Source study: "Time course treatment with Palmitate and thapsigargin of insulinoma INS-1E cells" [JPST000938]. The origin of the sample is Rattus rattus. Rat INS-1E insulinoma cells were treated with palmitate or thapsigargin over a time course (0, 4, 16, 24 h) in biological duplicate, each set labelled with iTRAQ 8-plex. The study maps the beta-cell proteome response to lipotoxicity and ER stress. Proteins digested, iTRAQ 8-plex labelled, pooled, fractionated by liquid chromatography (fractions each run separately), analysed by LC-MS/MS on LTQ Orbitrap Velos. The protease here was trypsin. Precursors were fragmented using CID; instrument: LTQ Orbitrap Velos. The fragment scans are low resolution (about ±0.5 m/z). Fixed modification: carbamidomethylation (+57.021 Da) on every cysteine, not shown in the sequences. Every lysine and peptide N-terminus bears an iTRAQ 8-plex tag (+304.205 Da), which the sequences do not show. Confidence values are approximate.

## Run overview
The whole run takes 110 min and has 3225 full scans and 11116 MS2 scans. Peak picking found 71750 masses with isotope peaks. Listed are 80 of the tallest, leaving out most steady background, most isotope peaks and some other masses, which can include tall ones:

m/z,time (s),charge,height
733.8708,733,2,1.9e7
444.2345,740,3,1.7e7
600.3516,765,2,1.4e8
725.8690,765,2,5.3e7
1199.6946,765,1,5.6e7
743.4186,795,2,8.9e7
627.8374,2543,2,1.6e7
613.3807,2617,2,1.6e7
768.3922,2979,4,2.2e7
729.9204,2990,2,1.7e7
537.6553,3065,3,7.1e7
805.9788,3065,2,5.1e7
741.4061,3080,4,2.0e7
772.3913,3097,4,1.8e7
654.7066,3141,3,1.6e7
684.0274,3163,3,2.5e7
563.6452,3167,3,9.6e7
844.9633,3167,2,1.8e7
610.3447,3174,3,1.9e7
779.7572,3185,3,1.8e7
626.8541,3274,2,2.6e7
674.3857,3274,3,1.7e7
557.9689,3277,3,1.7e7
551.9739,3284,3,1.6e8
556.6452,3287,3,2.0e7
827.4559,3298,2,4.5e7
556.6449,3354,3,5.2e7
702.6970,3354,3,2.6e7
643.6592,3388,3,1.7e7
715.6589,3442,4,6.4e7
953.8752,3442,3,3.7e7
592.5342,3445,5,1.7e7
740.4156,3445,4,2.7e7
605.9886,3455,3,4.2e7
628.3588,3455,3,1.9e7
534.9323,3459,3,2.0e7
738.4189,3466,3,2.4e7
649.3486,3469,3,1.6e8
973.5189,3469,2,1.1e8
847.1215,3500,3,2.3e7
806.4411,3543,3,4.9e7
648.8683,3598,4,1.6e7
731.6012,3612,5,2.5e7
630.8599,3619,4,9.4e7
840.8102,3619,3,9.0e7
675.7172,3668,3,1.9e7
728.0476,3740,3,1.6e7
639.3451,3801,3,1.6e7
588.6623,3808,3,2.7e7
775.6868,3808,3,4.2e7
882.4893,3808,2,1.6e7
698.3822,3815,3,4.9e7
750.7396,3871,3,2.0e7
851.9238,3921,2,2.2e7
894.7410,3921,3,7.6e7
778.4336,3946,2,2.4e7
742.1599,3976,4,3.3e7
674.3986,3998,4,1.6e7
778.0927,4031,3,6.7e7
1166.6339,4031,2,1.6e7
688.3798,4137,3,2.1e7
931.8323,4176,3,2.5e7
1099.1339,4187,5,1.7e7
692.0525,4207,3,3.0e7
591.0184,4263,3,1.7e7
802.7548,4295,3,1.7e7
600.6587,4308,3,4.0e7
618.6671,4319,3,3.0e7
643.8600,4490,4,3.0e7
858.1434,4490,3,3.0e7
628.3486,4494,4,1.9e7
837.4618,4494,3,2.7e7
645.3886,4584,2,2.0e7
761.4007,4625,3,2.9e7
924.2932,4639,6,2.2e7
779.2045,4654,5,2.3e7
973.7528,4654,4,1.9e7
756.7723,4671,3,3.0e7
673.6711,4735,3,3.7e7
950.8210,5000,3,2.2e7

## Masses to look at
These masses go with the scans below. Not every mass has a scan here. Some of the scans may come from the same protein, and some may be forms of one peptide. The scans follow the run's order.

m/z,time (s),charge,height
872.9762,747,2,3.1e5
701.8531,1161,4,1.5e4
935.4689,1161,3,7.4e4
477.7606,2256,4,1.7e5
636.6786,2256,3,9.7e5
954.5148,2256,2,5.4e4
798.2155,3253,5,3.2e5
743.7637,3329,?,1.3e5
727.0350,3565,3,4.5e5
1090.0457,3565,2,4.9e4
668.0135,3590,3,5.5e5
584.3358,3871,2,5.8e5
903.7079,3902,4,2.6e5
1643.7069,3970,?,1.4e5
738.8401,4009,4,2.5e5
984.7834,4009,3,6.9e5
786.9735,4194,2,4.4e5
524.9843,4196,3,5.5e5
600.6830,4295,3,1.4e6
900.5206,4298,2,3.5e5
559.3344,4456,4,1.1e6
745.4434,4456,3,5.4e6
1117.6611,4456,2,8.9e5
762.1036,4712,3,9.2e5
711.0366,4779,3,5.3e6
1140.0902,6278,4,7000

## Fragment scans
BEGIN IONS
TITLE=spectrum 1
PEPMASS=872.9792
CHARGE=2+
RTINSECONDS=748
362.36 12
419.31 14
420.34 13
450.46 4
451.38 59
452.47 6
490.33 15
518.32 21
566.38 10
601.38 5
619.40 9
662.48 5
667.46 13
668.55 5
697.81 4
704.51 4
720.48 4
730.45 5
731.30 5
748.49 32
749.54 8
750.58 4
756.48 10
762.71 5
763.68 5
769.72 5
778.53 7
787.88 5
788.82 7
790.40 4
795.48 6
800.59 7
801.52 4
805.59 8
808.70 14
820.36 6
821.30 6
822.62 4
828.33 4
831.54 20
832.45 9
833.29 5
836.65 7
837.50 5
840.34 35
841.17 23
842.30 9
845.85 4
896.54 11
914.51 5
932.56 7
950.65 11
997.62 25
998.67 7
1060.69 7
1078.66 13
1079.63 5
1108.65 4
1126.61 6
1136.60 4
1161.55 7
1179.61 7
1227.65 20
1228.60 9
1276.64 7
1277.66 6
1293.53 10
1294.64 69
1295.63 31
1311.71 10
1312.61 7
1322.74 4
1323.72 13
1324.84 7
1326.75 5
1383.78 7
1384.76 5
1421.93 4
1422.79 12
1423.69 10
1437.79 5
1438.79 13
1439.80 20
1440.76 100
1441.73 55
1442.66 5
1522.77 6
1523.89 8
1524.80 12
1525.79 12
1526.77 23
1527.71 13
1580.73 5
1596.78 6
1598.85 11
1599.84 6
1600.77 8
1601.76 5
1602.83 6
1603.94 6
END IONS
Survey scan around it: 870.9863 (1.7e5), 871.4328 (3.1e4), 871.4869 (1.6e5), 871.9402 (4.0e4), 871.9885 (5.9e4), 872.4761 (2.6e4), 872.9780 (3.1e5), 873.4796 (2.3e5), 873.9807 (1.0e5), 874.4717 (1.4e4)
Hits: {"GGVTETTQTDK": 0.99}
Fragment annotation:
  451.38 y1
  566.38 y2
  667.46 y3
  795.48 y4
  896.54 y5
  997.62 y6
  1126.61 y7
  1227.65 y8
  1326.75 y9
  1383.78 y10
  362.36 b1
  419.31 b2
  518.32 b3
  619.40 b4
  748.49 b5
  950.65 b7
  1078.66 b8
  1179.61 b9
  1294.64 b10
  778.53 y4-NH3
  1108.65 y7-H2O
  601.38 b4-H2O
  730.45 b5-H2O
  831.54 b6-H2O
  932.56 b7-H2O
  1060.69 b8-H2O
  1276.64 b10-H2O
  720.48 a5
  490.33 a3 or y6-H2O²⁺
  452.47 y1 13C
  668.55 y3 13C
  749.54 b5 13C
  832.45 b6-H2O 13C
  998.67 y6 13C
  1079.63 b8 13C
  1228.60 y8 13C
  1295.63 b10 13C
  1384.76 y10 13C

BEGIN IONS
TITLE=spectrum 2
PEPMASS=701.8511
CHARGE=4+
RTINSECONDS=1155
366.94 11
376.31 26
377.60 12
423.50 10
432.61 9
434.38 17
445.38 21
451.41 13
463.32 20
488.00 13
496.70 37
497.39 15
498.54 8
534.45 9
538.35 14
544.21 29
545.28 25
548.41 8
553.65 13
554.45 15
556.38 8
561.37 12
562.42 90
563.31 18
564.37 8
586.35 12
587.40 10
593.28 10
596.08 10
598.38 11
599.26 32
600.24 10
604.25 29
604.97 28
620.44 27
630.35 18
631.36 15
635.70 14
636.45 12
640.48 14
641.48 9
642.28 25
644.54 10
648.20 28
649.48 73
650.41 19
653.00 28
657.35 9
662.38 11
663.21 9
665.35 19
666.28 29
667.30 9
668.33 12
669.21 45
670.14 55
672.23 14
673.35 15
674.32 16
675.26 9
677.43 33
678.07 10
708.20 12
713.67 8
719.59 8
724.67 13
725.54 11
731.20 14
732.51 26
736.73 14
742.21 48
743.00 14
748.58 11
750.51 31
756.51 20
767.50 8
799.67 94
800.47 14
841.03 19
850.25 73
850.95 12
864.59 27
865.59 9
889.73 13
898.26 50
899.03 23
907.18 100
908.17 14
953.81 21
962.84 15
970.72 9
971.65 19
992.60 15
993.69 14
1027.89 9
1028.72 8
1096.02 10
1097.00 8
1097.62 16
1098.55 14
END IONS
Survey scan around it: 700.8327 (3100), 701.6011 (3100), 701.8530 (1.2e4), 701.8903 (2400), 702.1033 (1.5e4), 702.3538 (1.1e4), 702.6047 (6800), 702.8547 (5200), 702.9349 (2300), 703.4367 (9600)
Hits: {"ASVSTNQNTDENDQELRM[+15.9949]K": 0.99}
Fragment annotation:
  451.41 y1
  598.38 y2
  677.43 y8²⁺
  742.21 y9²⁺
  799.67 y10²⁺
  850.25 y11²⁺
  907.18 y12²⁺
  376.31 b1
  463.32 b2
  562.42 b3
  649.48 b4
  750.51 b5
  864.59 b6
  992.60 b7
  445.38 b2-H2O
  732.51 b5-H2O
  534.45 a3
  434.38 y1-NH3 or y4²⁺
  841.03 b13²⁺ or y11-H2O²⁺
  563.31 b3 13C
  650.41 b4 13C
  865.59 b6 13C

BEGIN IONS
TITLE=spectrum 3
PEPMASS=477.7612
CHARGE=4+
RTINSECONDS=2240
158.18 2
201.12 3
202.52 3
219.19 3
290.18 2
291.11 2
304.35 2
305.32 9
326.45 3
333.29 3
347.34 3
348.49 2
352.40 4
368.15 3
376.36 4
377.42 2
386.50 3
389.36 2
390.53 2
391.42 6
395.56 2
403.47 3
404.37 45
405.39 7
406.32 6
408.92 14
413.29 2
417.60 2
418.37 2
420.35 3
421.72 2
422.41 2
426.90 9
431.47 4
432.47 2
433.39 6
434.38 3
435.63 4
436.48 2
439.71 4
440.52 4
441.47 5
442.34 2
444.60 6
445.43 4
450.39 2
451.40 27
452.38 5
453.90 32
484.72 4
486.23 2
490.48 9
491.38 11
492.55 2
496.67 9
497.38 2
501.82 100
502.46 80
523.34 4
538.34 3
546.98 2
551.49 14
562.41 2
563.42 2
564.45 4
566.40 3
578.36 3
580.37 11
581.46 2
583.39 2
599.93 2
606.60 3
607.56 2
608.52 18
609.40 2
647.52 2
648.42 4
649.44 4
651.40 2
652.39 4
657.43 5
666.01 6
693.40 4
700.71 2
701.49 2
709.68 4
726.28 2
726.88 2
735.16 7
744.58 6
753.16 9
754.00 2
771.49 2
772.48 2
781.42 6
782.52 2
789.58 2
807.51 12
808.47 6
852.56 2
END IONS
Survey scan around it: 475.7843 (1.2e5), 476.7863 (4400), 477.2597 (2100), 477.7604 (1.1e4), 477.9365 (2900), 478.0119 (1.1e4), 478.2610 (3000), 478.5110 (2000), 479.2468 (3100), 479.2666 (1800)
Hits: {"VSSDNVADLHDK": 0.99}
Fragment annotation:
  451.40 y1
  566.40 y2
  408.92 y4²⁺
  501.82 y6²⁺
  551.49 y7²⁺
  608.52 y8²⁺
  753.16 y11²⁺
  404.37 b1
  491.38 b2
  578.36 b3
  693.40 b4
  807.51 b5
  453.90 b6²⁺
  496.67 y11-H2O³⁺ or y11-NH3³⁺
  405.39 b1 13C
  452.38 y1 13C
  492.55 b2 13C
  808.47 b5 13C

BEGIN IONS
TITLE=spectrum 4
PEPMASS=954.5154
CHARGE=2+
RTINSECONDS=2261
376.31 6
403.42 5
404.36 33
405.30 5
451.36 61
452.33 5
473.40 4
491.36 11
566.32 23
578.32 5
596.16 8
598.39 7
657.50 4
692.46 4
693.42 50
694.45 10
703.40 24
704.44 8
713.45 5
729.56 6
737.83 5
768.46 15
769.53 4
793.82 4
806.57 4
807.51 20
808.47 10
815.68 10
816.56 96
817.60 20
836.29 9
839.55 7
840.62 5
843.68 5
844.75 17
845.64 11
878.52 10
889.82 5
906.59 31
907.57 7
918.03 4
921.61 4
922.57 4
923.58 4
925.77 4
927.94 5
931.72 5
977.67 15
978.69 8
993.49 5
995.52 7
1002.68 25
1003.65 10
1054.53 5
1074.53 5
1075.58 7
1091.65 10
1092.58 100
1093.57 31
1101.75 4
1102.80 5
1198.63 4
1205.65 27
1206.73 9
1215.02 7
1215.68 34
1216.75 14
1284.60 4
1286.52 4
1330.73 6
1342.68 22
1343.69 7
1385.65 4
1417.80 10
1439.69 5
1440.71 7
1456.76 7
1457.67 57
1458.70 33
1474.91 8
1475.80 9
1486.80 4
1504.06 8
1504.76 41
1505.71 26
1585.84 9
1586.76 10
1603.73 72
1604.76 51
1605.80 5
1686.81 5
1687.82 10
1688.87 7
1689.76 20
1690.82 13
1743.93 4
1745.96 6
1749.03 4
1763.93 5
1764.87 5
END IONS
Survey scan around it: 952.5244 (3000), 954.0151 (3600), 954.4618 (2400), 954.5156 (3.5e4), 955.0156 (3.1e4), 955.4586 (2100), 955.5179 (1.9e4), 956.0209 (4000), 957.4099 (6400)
The same neutral mass as scan 3, at another charge and at about the same time. The peaks in common include that scan's b1, b2, b3, b4, b5, y1 and y2.
Hits: {"VSSDNVADLHDK": 0.99}
Fragment annotation:
  451.36 y1
  566.32 y2
  703.40 y3
  816.56 y4
  1002.68 y6
  1101.75 y7
  1215.68 y8
  1330.73 y9
  1417.80 y10
  1504.76 y11
  404.36 b1
  491.36 b2
  578.32 b3
  693.42 b4
  807.51 b5
  906.59 b6
  977.67 b7
  1092.58 b8
  1205.65 b9
  1342.68 b10
  1457.67 b11
  1198.63 y8-NH3
  1486.80 y11-H2O
  473.40 b2-H2O
  1074.53 b8-H2O
  1075.58 b8-NH3
  1439.69 b11-H2O
  1440.71 b11-NH3
  376.31 a1
  878.52 a6
  405.30 b1 13C
  452.33 y1 13C
  694.45 b4 13C
  704.44 y3 13C
  808.47 b5 13C
  817.60 y4 13C
  907.57 b6 13C
  978.69 b7 13C
  1003.65 y6 13C
  1093.57 b8 13C
  1206.73 b9 13C
  1216.75 y8 13C
  1343.69 b10 13C
  1458.70 b11 13C
  1505.71 y11 13C

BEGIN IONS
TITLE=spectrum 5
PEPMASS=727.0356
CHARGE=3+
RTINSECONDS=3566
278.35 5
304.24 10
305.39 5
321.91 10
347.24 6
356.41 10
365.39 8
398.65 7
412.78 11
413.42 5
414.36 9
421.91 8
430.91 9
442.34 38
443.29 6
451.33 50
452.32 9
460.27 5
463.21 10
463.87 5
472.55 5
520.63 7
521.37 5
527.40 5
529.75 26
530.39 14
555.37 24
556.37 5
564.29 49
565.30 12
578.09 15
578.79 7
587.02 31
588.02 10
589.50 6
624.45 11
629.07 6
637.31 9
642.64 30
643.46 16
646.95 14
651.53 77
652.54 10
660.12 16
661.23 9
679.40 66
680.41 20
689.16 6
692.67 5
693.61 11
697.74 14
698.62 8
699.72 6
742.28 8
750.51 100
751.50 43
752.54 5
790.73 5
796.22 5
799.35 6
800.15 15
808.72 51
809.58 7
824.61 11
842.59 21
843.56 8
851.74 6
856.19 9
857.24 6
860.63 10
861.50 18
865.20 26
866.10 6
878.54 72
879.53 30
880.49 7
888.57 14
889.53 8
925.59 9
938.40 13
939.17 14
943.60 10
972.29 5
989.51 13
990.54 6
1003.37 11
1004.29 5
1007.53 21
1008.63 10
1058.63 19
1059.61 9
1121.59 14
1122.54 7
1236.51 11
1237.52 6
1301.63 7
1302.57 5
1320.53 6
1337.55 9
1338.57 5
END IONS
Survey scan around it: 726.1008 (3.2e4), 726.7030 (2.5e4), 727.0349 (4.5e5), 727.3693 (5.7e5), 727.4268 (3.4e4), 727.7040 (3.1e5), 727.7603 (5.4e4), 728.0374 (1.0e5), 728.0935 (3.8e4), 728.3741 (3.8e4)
Hits: {"HLSSLTDNEQADIFER": 0.99}
Fragment annotation:
  304.24 y2
  451.33 y3
  564.29 y4
  679.40 y5
  750.51 y6
  878.54 y7
  1007.53 y8
  1121.59 y9
  1236.51 y10
  1337.55 y11
  442.34 b1
  555.37 b2
  278.35 b2²⁺
  321.91 b3²⁺
  365.39 b4²⁺
  842.59 b5
  421.91 b5²⁺
  943.60 b6
  1058.63 b7
  587.02 b8²⁺
  1301.63 b9
  651.53 b9²⁺
  808.72 b12²⁺
  865.20 b13²⁺
  938.40 b14²⁺
  1003.37 b15²⁺
  861.50 y7-NH3
  989.51 y8-H2O
  624.45 b3-H2O
  824.61 b5-H2O
  925.59 b6-H2O
  578.09 b8-H2O²⁺
  856.19 b13-H2O²⁺
  414.36 a1
  527.40 a2
  642.64 b9-H2O²⁺ or b3
  443.29 b1 13C
  452.32 y3 13C
  556.37 b2 13C
  565.30 y4 13C
  680.41 y5 13C
  751.50 y6 13C
  843.56 b5 13C
  879.53 y7 13C
  1008.63 y8 13C
  1059.61 b7 13C
  1122.54 y9 13C
  1237.52 y10 13C
  1302.57 b9 13C
  1338.57 y11 13C

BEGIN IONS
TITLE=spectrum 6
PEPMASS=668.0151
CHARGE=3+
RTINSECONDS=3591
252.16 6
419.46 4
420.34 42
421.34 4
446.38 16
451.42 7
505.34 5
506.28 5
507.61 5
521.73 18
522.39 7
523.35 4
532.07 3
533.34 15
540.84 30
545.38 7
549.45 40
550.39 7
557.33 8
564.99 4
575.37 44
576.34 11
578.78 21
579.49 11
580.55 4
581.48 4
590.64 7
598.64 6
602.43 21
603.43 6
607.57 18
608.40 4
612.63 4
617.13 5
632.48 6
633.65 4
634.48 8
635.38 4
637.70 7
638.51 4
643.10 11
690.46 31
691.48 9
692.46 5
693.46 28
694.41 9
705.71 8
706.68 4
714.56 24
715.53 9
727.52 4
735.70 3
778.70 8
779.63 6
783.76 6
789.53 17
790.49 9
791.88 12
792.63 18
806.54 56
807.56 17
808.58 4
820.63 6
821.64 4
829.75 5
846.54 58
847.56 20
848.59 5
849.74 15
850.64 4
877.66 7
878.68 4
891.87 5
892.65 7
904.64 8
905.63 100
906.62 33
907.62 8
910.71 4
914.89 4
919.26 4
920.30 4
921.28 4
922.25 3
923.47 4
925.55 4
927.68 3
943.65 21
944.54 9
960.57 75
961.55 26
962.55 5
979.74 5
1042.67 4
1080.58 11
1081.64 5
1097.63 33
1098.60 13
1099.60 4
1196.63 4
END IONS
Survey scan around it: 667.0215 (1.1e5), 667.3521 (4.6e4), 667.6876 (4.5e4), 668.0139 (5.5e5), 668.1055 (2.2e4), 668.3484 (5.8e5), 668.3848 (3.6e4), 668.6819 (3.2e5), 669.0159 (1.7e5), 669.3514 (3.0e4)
Hits: {"DLCLVHNGVDETLGR": 0.99}
Fragment annotation:
  446.38 y4
  575.37 y5
  690.46 y6
  789.53 y7
  846.54 y8
  960.57 y9
  1097.63 y10
  549.45 y10²⁺
  791.88 y14²⁺
  420.34 b1
  533.34 b2
  693.46 b3
  806.54 b4
  905.63 b5
  1042.67 b6
  578.78 b7²⁺
  607.57 b8²⁺
  714.56 b10²⁺
  557.33 y5-H2O
  1080.58 y10-NH3
  421.34 b1 13C
  576.34 y5 13C
  691.48 y6 13C
  694.41 b3 13C
  790.49 y7 13C
  807.56 b4 13C
  847.56 y8 13C
  906.62 b5 13C
  961.55 y9 13C
  1081.64 y10-NH3 13C
  1098.60 y10 13C

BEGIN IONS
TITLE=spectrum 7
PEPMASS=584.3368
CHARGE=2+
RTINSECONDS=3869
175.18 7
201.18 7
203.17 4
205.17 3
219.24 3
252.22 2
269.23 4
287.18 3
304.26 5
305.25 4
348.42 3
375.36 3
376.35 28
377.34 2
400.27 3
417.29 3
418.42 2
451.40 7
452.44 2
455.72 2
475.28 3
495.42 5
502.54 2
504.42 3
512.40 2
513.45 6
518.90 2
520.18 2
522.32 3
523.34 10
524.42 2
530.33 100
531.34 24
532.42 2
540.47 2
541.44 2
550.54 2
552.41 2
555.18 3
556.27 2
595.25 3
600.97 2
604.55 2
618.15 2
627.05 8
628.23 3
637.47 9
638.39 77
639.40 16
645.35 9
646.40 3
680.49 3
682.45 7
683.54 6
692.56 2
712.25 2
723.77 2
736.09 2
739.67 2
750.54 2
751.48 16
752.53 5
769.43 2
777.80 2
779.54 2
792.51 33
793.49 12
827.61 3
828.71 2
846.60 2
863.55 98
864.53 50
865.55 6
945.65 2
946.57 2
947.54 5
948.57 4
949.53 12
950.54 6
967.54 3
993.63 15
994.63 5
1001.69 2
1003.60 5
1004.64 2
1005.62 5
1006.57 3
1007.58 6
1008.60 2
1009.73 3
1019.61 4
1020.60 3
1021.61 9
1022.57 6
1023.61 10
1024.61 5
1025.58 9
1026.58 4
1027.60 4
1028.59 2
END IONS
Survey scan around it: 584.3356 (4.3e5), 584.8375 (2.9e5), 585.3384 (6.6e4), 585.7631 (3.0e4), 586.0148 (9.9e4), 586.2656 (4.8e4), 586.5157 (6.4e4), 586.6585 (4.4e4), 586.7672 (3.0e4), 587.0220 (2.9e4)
Hits: {"AFDLIER": 0.99}
Fragment annotation:
  175.18 y1
  304.26 y2
  417.29 y3
  530.33 y4
  645.35 y5
  792.51 y6
  376.35 b1
  523.34 b2
  638.39 b3
  751.48 b4
  993.63 b6
  287.18 y2-NH3
  400.27 y3-NH3
  512.40 y4-H2O
  846.60 b5-H2O
  495.42 a2
  377.34 b1 13C
  524.42 b2 13C
  531.34 y4 13C
  639.40 b3 13C
  646.40 y5 13C
  752.53 b4 13C
  793.49 y6 13C
  994.63 b6 13C

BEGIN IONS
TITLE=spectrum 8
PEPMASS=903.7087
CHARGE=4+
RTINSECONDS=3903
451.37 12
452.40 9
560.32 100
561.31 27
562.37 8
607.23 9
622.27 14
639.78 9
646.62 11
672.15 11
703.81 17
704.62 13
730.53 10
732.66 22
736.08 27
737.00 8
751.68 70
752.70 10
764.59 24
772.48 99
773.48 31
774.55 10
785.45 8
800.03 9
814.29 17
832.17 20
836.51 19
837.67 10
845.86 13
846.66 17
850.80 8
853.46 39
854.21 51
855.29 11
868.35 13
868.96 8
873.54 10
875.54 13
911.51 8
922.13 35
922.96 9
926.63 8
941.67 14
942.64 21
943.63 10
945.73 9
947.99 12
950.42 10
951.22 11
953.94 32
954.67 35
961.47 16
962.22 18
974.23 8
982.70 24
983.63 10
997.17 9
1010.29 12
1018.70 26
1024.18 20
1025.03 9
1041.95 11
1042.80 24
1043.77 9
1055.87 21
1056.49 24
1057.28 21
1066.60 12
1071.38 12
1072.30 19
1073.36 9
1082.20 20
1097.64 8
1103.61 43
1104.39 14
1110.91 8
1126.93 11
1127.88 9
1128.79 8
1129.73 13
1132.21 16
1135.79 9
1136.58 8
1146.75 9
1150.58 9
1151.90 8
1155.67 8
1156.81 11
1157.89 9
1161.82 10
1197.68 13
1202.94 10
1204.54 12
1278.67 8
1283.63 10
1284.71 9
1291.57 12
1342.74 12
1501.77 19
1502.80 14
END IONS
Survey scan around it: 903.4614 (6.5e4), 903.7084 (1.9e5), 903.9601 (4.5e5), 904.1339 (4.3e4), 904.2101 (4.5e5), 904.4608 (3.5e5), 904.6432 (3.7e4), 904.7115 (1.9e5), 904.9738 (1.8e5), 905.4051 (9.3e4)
Hits: {"FLRDTEM[+15.9949]EQGYTDGFPISKPDGISQR": 0.99}
Fragment annotation:
  560.32 y5
  772.48 y7
  1291.57 y9
  1501.77 y11
  853.46 y13²⁺
  961.47 y15²⁺
  1135.79 y18²⁺
  836.51 b4
  1066.60 b6
  1342.74 b8
  736.08 b9²⁺
  764.59 b10²⁺
  845.86 b11²⁺
  953.94 b13²⁺
  982.70 b14²⁺
  751.68 y11²⁺ or y18-H2O³⁺
  1204.54 b18²⁺ or y8
  561.31 y5 13C
  773.48 y7 13C
  837.67 b4 13C
  1502.80 y11 13C

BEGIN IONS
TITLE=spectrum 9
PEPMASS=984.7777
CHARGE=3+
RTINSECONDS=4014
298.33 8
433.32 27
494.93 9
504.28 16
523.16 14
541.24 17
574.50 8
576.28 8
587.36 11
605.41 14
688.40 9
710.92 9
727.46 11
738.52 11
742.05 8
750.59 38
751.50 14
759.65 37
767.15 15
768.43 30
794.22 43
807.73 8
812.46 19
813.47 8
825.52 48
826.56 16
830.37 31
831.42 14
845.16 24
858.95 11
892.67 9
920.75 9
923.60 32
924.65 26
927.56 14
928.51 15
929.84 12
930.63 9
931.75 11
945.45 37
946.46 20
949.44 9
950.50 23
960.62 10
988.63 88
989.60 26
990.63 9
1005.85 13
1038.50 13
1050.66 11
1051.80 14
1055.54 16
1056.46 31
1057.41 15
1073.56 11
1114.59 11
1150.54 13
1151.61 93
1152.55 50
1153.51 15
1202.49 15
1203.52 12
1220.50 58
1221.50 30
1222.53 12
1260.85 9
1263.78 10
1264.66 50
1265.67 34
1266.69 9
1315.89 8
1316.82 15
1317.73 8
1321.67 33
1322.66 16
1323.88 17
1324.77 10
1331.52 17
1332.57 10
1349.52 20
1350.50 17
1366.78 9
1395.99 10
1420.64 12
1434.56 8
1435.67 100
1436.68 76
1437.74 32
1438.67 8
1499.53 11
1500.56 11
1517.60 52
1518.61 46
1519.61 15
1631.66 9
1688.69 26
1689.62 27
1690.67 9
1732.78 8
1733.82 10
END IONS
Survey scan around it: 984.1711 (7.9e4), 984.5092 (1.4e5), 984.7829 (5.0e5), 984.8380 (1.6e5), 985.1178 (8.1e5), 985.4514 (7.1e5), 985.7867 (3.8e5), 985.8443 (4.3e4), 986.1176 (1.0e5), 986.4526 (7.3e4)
Hits: {"QATYGYYLGNPAEFQDSSDHHTF": 0.99}
Fragment annotation:
  541.24 y4
  830.37 y7
  945.45 y8
  1073.56 y9
  1220.50 y10
  1349.52 y11
  1420.64 y12
  710.92 y12²⁺
  1517.60 y13
  759.65 y13²⁺
  1631.66 y14
  1688.69 y15
  845.16 y15²⁺
  1260.85 y22²⁺
  433.32 b1
  504.28 b2
  605.41 b3
  768.43 b4
  825.52 b5
  988.63 b6
  1151.61 b7
  1264.66 b8
  1321.67 b9
  1435.67 b10
  767.15 b11²⁺
  1732.78 b13
  1056.46 y9-NH3
  1202.49 y10-H2O
  587.36 b3-H2O
  826.56 b5 13C
  831.42 y7 13C
  946.46 y8 13C
  989.60 b6 13C
  1057.41 y9-NH3 13C
  1152.55 b7 13C
  1221.50 y10 13C
  1265.67 b8 13C
  1322.66 b9 13C
  1350.50 y11 13C
  1436.68 b10 13C
  1518.61 y13 13C
  1689.62 y15 13C
  1733.82 b13 13C

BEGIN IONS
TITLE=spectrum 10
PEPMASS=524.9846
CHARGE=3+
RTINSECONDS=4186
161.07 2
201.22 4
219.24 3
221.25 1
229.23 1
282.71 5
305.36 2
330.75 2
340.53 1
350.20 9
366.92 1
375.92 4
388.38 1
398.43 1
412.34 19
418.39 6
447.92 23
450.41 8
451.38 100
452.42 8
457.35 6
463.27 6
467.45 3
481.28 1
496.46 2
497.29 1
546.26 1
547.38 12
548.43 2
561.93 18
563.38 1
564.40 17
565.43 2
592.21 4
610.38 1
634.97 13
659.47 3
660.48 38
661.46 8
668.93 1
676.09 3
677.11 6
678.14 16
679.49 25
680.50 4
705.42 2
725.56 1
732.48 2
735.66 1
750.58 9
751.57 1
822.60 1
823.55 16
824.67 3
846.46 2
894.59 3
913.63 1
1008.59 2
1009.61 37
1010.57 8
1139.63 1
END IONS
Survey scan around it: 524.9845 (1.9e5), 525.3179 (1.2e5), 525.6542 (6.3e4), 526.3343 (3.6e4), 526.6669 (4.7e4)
Hits: {"LEIYADLK": 0.99}
Fragment annotation:
  451.38 y1
  564.40 y2
  282.71 y2²⁺
  679.49 y3
  750.58 y4
  375.92 y4²⁺
  913.63 y5
  457.35 y5²⁺
  418.39 b1
  547.38 b2
  660.48 b3
  823.55 b4
  412.34 b4²⁺
  894.59 b5
  447.92 b5²⁺
  1009.61 b6
  561.93 b7²⁺
  732.48 y4-H2O
  1008.59 y6-H2O
  452.42 y1 13C
  548.43 b2 13C
  565.43 y2 13C
  680.50 y3 13C
  751.57 y4 13C
  824.67 b4 13C
  1010.57 b6 13C

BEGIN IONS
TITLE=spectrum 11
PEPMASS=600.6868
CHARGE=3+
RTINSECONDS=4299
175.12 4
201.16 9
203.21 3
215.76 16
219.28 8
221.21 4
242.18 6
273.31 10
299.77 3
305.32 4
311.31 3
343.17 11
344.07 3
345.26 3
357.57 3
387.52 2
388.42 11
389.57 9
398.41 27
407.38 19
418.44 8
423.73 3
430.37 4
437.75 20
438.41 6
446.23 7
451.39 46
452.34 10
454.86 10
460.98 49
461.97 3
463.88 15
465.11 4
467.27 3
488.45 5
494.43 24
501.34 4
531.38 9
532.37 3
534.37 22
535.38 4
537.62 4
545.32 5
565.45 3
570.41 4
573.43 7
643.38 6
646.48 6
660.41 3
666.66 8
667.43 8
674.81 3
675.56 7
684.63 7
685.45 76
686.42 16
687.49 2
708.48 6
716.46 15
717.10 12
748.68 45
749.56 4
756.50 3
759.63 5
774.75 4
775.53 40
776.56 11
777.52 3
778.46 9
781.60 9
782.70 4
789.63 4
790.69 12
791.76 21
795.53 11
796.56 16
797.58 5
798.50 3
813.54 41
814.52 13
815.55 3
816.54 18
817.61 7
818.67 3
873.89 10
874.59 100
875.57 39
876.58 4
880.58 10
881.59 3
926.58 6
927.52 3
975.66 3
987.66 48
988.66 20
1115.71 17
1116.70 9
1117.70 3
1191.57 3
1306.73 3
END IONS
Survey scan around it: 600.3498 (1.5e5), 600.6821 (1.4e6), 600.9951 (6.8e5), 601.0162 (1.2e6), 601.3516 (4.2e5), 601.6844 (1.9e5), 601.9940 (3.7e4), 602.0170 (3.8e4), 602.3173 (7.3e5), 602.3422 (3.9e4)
Hits: {"LLDEVIQSM[+15.9949]K": 0.90}
Fragment annotation:
  451.39 y1
  299.77 y2²⁺
  685.45 y3
  343.17 y3²⁺
  813.54 y4
  407.38 y4²⁺
  926.58 y5
  463.88 y5²⁺
  418.44 b1
  531.38 b2
  646.48 b3
  775.53 b4
  388.42 b4²⁺
  874.59 b5
  437.75 b5²⁺
  987.66 b6
  494.43 b6²⁺
  1115.71 b7
  675.56 b9²⁺
  795.53 y4-H2O
  796.56 y4-NH3
  454.86 y5-H2O²⁺
  666.66 b9-H2O²⁺
  452.34 y1 13C
  532.37 b2 13C
  686.42 y3 13C
  776.56 b4 13C
  797.58 y4-NH3 13C
  814.52 y4 13C
  875.57 b5 13C
  927.52 y5 13C
  988.66 b6 13C
  1116.70 b7 13C

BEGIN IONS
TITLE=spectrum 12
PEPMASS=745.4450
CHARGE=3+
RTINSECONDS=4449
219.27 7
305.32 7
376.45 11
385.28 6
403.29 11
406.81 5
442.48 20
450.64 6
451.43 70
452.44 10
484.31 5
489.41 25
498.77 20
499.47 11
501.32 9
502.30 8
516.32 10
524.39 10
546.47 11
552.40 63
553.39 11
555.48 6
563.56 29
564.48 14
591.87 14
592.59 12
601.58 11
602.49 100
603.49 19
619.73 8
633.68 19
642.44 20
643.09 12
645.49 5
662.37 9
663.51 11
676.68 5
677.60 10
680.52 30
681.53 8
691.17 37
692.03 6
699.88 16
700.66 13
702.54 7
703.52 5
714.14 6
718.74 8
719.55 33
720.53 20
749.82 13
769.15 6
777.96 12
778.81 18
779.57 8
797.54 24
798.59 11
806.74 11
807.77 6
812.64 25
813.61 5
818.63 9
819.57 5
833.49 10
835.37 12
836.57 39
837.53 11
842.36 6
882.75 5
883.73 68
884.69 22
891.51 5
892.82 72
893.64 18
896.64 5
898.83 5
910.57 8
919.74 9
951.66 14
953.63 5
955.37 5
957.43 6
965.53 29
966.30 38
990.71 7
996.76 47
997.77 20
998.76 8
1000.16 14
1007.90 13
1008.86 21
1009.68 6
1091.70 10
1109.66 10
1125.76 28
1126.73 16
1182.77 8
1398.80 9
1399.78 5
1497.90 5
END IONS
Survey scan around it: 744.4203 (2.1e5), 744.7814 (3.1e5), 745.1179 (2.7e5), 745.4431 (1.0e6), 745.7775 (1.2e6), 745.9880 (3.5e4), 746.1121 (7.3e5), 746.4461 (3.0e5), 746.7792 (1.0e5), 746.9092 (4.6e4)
Hits: {"ALLPLALEGTDVGQTK": 0.99}
Fragment annotation:
  451.43 y1
  552.40 y2
  680.52 y3
  836.57 y5
  951.66 y6
  1109.66 y8
  555.48 y8²⁺
  676.68 y10²⁺
  376.45 b1
  489.41 b2
  602.49 b3
  812.64 b5
  996.76 b7
  1125.76 b8
  563.56 b8²⁺
  1182.77 b9
  591.87 b9²⁺
  642.44 b10²⁺
  1398.80 b11
  699.88 b11²⁺
  1497.90 b12
  749.82 b12²⁺
  777.96 b13²⁺
  892.82 b15²⁺
  663.51 y3-NH3
  719.55 y4-H2O
  1091.70 y8-H2O
  633.68 b10-H2O²⁺
  691.17 b11-H2O²⁺
  883.73 b6 or b15-H2O²⁺
  452.44 y1 13C
  553.39 y2 13C
  603.49 b3 13C
  813.61 b5 13C
  837.53 y5 13C
  997.77 b7 13C
  1126.73 b8 13C
  1399.78 b11 13C

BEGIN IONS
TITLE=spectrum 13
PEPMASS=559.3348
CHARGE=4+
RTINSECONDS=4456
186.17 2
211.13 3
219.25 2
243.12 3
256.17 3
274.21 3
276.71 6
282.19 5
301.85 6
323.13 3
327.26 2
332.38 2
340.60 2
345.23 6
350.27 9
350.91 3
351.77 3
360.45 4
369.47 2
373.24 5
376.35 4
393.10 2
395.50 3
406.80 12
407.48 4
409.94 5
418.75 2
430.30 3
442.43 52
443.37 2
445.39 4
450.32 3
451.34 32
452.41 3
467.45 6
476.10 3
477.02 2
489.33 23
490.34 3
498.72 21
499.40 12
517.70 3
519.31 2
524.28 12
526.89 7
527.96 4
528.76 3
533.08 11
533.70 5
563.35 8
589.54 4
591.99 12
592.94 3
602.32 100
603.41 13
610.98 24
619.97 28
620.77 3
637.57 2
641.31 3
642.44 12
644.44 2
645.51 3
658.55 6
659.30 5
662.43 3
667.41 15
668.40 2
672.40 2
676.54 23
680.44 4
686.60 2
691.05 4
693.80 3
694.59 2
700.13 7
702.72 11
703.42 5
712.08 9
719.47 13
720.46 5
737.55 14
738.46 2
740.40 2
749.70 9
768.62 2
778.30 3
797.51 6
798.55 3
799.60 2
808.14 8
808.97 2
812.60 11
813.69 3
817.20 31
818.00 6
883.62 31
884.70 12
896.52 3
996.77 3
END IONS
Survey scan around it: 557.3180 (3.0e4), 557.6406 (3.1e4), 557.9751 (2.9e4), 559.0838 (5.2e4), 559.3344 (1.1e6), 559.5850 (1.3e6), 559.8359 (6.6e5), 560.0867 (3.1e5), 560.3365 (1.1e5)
Same neutral mass as scan 12, in a different charge state and at about the same time. Recurring here: that scan's b7, b8²⁺, b9²⁺, b10²⁺, b12²⁺, y1, y3 and y10²⁺.
Hits: {"ALLPLALEGTDVGQTK": 0.99}
Fragment annotation:
  451.34 y1
  680.44 y3
  737.55 y4
  619.97 y9²⁺
  676.54 y10²⁺
  712.08 y11²⁺
  817.20 y13²⁺
  376.35 b1
  489.33 b2
  602.32 b3
  350.27 b4²⁺
  812.60 b5
  406.80 b5²⁺
  883.62 b6
  442.43 b6²⁺
  996.77 b7
  563.35 b8²⁺
  591.99 b9²⁺
  642.44 b10²⁺
  749.70 b12²⁺
  662.43 y3-H2O
  719.47 y4-H2O
  610.98 y9-H2O²⁺
  667.41 y10-H2O²⁺
  808.14 y13-H2O²⁺
  452.41 y1 13C
  490.34 b2 13C
  603.41 b3 13C
  738.46 y4 13C
  813.69 b5 13C
  884.70 b6 13C

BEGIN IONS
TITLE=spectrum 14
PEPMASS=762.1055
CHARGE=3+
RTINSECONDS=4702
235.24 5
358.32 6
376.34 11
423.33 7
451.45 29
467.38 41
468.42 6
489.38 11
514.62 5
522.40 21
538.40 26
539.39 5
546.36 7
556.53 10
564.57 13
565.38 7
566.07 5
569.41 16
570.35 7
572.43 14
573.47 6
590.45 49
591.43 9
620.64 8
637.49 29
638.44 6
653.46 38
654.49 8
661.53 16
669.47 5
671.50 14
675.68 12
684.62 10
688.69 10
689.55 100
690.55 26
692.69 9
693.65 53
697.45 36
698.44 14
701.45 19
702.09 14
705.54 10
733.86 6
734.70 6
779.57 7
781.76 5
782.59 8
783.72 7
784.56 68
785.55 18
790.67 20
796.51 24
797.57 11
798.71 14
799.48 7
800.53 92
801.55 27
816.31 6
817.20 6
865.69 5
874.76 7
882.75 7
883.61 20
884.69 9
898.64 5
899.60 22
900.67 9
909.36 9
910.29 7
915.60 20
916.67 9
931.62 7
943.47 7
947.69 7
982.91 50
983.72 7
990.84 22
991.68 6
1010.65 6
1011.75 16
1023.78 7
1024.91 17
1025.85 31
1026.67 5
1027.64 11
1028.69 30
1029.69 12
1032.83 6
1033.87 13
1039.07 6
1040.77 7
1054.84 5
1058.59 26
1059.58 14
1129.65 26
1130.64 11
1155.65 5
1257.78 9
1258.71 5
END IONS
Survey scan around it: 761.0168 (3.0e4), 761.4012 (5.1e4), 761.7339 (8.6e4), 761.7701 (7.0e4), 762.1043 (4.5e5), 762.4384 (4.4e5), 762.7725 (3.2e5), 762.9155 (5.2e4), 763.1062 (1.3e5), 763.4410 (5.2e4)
Hits: no peptide assigned

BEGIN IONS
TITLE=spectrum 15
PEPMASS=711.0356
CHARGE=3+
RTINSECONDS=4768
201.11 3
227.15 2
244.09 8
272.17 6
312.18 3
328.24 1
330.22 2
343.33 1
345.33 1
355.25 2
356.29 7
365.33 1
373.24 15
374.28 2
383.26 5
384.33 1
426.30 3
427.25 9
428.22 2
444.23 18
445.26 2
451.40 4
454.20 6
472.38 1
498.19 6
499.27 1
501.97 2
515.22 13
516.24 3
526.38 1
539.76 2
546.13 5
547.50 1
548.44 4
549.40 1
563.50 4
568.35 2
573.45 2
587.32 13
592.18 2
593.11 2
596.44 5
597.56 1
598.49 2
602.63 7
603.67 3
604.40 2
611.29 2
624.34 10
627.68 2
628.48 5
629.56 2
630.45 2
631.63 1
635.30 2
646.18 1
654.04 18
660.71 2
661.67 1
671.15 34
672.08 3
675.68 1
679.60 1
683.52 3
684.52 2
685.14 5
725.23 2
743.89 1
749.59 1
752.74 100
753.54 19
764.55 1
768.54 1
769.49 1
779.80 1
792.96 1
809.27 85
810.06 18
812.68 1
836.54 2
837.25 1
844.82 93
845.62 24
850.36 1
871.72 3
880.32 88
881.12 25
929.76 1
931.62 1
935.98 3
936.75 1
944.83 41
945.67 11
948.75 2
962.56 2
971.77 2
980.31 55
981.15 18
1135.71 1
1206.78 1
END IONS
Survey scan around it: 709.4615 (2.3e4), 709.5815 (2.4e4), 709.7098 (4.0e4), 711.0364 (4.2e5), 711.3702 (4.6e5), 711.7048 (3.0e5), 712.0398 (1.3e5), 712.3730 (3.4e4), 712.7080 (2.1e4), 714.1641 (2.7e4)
Hits: unassigned

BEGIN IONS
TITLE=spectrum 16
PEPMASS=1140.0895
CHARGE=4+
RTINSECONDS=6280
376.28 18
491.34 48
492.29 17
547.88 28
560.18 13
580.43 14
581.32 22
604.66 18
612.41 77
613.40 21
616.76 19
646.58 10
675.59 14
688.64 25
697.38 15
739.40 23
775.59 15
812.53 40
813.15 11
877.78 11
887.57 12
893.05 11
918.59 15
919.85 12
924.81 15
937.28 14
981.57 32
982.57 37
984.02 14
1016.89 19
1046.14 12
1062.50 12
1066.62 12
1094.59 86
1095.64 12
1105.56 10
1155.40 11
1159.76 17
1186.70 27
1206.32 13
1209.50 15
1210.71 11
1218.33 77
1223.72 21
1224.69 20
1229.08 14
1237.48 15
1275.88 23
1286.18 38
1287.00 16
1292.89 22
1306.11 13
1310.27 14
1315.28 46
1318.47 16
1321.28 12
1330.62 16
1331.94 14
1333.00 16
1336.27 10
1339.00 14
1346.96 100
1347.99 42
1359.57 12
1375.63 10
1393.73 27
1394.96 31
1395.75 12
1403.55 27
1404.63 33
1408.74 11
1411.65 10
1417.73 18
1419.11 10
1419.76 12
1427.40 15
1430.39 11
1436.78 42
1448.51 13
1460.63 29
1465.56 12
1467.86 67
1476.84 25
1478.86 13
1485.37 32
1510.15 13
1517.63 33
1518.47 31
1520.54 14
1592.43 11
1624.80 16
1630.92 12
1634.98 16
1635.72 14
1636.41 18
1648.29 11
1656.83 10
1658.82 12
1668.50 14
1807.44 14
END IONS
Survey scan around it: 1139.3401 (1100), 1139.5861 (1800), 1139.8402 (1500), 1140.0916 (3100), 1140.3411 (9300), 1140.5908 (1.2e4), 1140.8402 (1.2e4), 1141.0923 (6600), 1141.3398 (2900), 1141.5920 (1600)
Hits: {"ADTM[+15.9949]QNIESTIVELGSIFQQLAHM[+15.9949]VKEQEETIQR": 0.99}
Fragment annotation:
  646.58 y5
  775.59 y6
  1218.33 y17²⁺
  1318.47 y19²⁺
  1346.96 y20²⁺
  1403.55 y21²⁺
  1467.86 y22²⁺
  1517.63 y23²⁺
  1624.80 y25²⁺
  1394.96 y33³⁺
  376.28 b1
  491.34 b2
  739.40 b4
  981.57 b6
  1094.59 b7
  1223.72 b8
  612.41 b8²⁺
  1411.65 b10
  1393.73 b10-H2O
  812.53 y17³⁺ or b12²⁺
  492.29 b2 13C
  1095.64 b7 13C
  1224.69 b8 13C

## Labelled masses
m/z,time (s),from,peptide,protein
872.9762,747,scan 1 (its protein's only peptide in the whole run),GGVTETTQTDK,Bag3 (rests on one peptide)
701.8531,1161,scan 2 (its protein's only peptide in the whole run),ASVSTNQNTDENDQELRM[+15.9949]K,Tnks1bp1 (rests on one peptide)
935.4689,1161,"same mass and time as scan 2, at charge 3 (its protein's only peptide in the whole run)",ASVSTNQNTDENDQELRM[+15.9949]K,Tnks1bp1 (rests on one peptide)
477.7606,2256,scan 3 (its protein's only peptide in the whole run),VSSDNVADLHDK,Psmb5 (rests on one peptide)
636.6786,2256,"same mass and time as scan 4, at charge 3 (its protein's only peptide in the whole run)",VSSDNVADLHDK,Psmb5 (rests on one peptide)
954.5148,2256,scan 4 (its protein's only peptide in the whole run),VSSDNVADLHDK,Psmb5 (rests on one peptide)
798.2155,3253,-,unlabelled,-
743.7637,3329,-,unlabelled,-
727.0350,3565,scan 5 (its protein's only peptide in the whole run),HLSSLTDNEQADIFER,Tbc1d4 (rests on one peptide)
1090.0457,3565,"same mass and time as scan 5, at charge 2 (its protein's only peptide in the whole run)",HLSSLTDNEQADIFER,Tbc1d4 (rests on one peptide)
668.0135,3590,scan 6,DLCLVHNGVDETLGR,Mpp1
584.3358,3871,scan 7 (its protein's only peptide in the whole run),AFDLIER,Kpna5 (rests on one peptide)
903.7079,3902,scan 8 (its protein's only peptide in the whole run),FLRDTEM[+15.9949]EQGYTDGFPISKPDGISQR,Zfp655 (rests on one peptide)
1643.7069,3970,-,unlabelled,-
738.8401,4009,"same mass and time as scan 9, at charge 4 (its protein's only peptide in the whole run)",QATYGYYLGNPAEFQDSSDHHTF,Rcn1 (rests on one peptide)
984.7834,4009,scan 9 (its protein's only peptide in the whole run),QATYGYYLGNPAEFQDSSDHHTF,Rcn1 (rests on one peptide)
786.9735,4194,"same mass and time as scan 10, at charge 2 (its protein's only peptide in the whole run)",LEIYADLK,Sbno1 (rests on one peptide)
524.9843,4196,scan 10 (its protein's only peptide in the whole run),LEIYADLK,Sbno1 (rests on one peptide)
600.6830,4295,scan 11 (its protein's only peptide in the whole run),LLDEVIQSM[+15.9949]K,Exosc8 (rests on one peptide)
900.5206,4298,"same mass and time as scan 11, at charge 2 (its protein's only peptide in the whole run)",LLDEVIQSM[+15.9949]K,Exosc8 (rests on one peptide)
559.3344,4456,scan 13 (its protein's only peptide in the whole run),ALLPLALEGTDVGQTK,Unc45a (rests on one peptide)
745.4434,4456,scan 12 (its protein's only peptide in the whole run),ALLPLALEGTDVGQTK,Unc45a (rests on one peptide)
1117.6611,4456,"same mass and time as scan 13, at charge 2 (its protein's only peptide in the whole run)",ALLPLALEGTDVGQTK,Unc45a (rests on one peptide)
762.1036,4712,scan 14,unlabelled,-
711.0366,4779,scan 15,unlabelled,-
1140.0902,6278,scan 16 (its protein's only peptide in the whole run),ADTM[+15.9949]QNIESTIVELGSIFQQLAHM[+15.9949]VKEQEETIQR,Stx5 (rests on one peptide)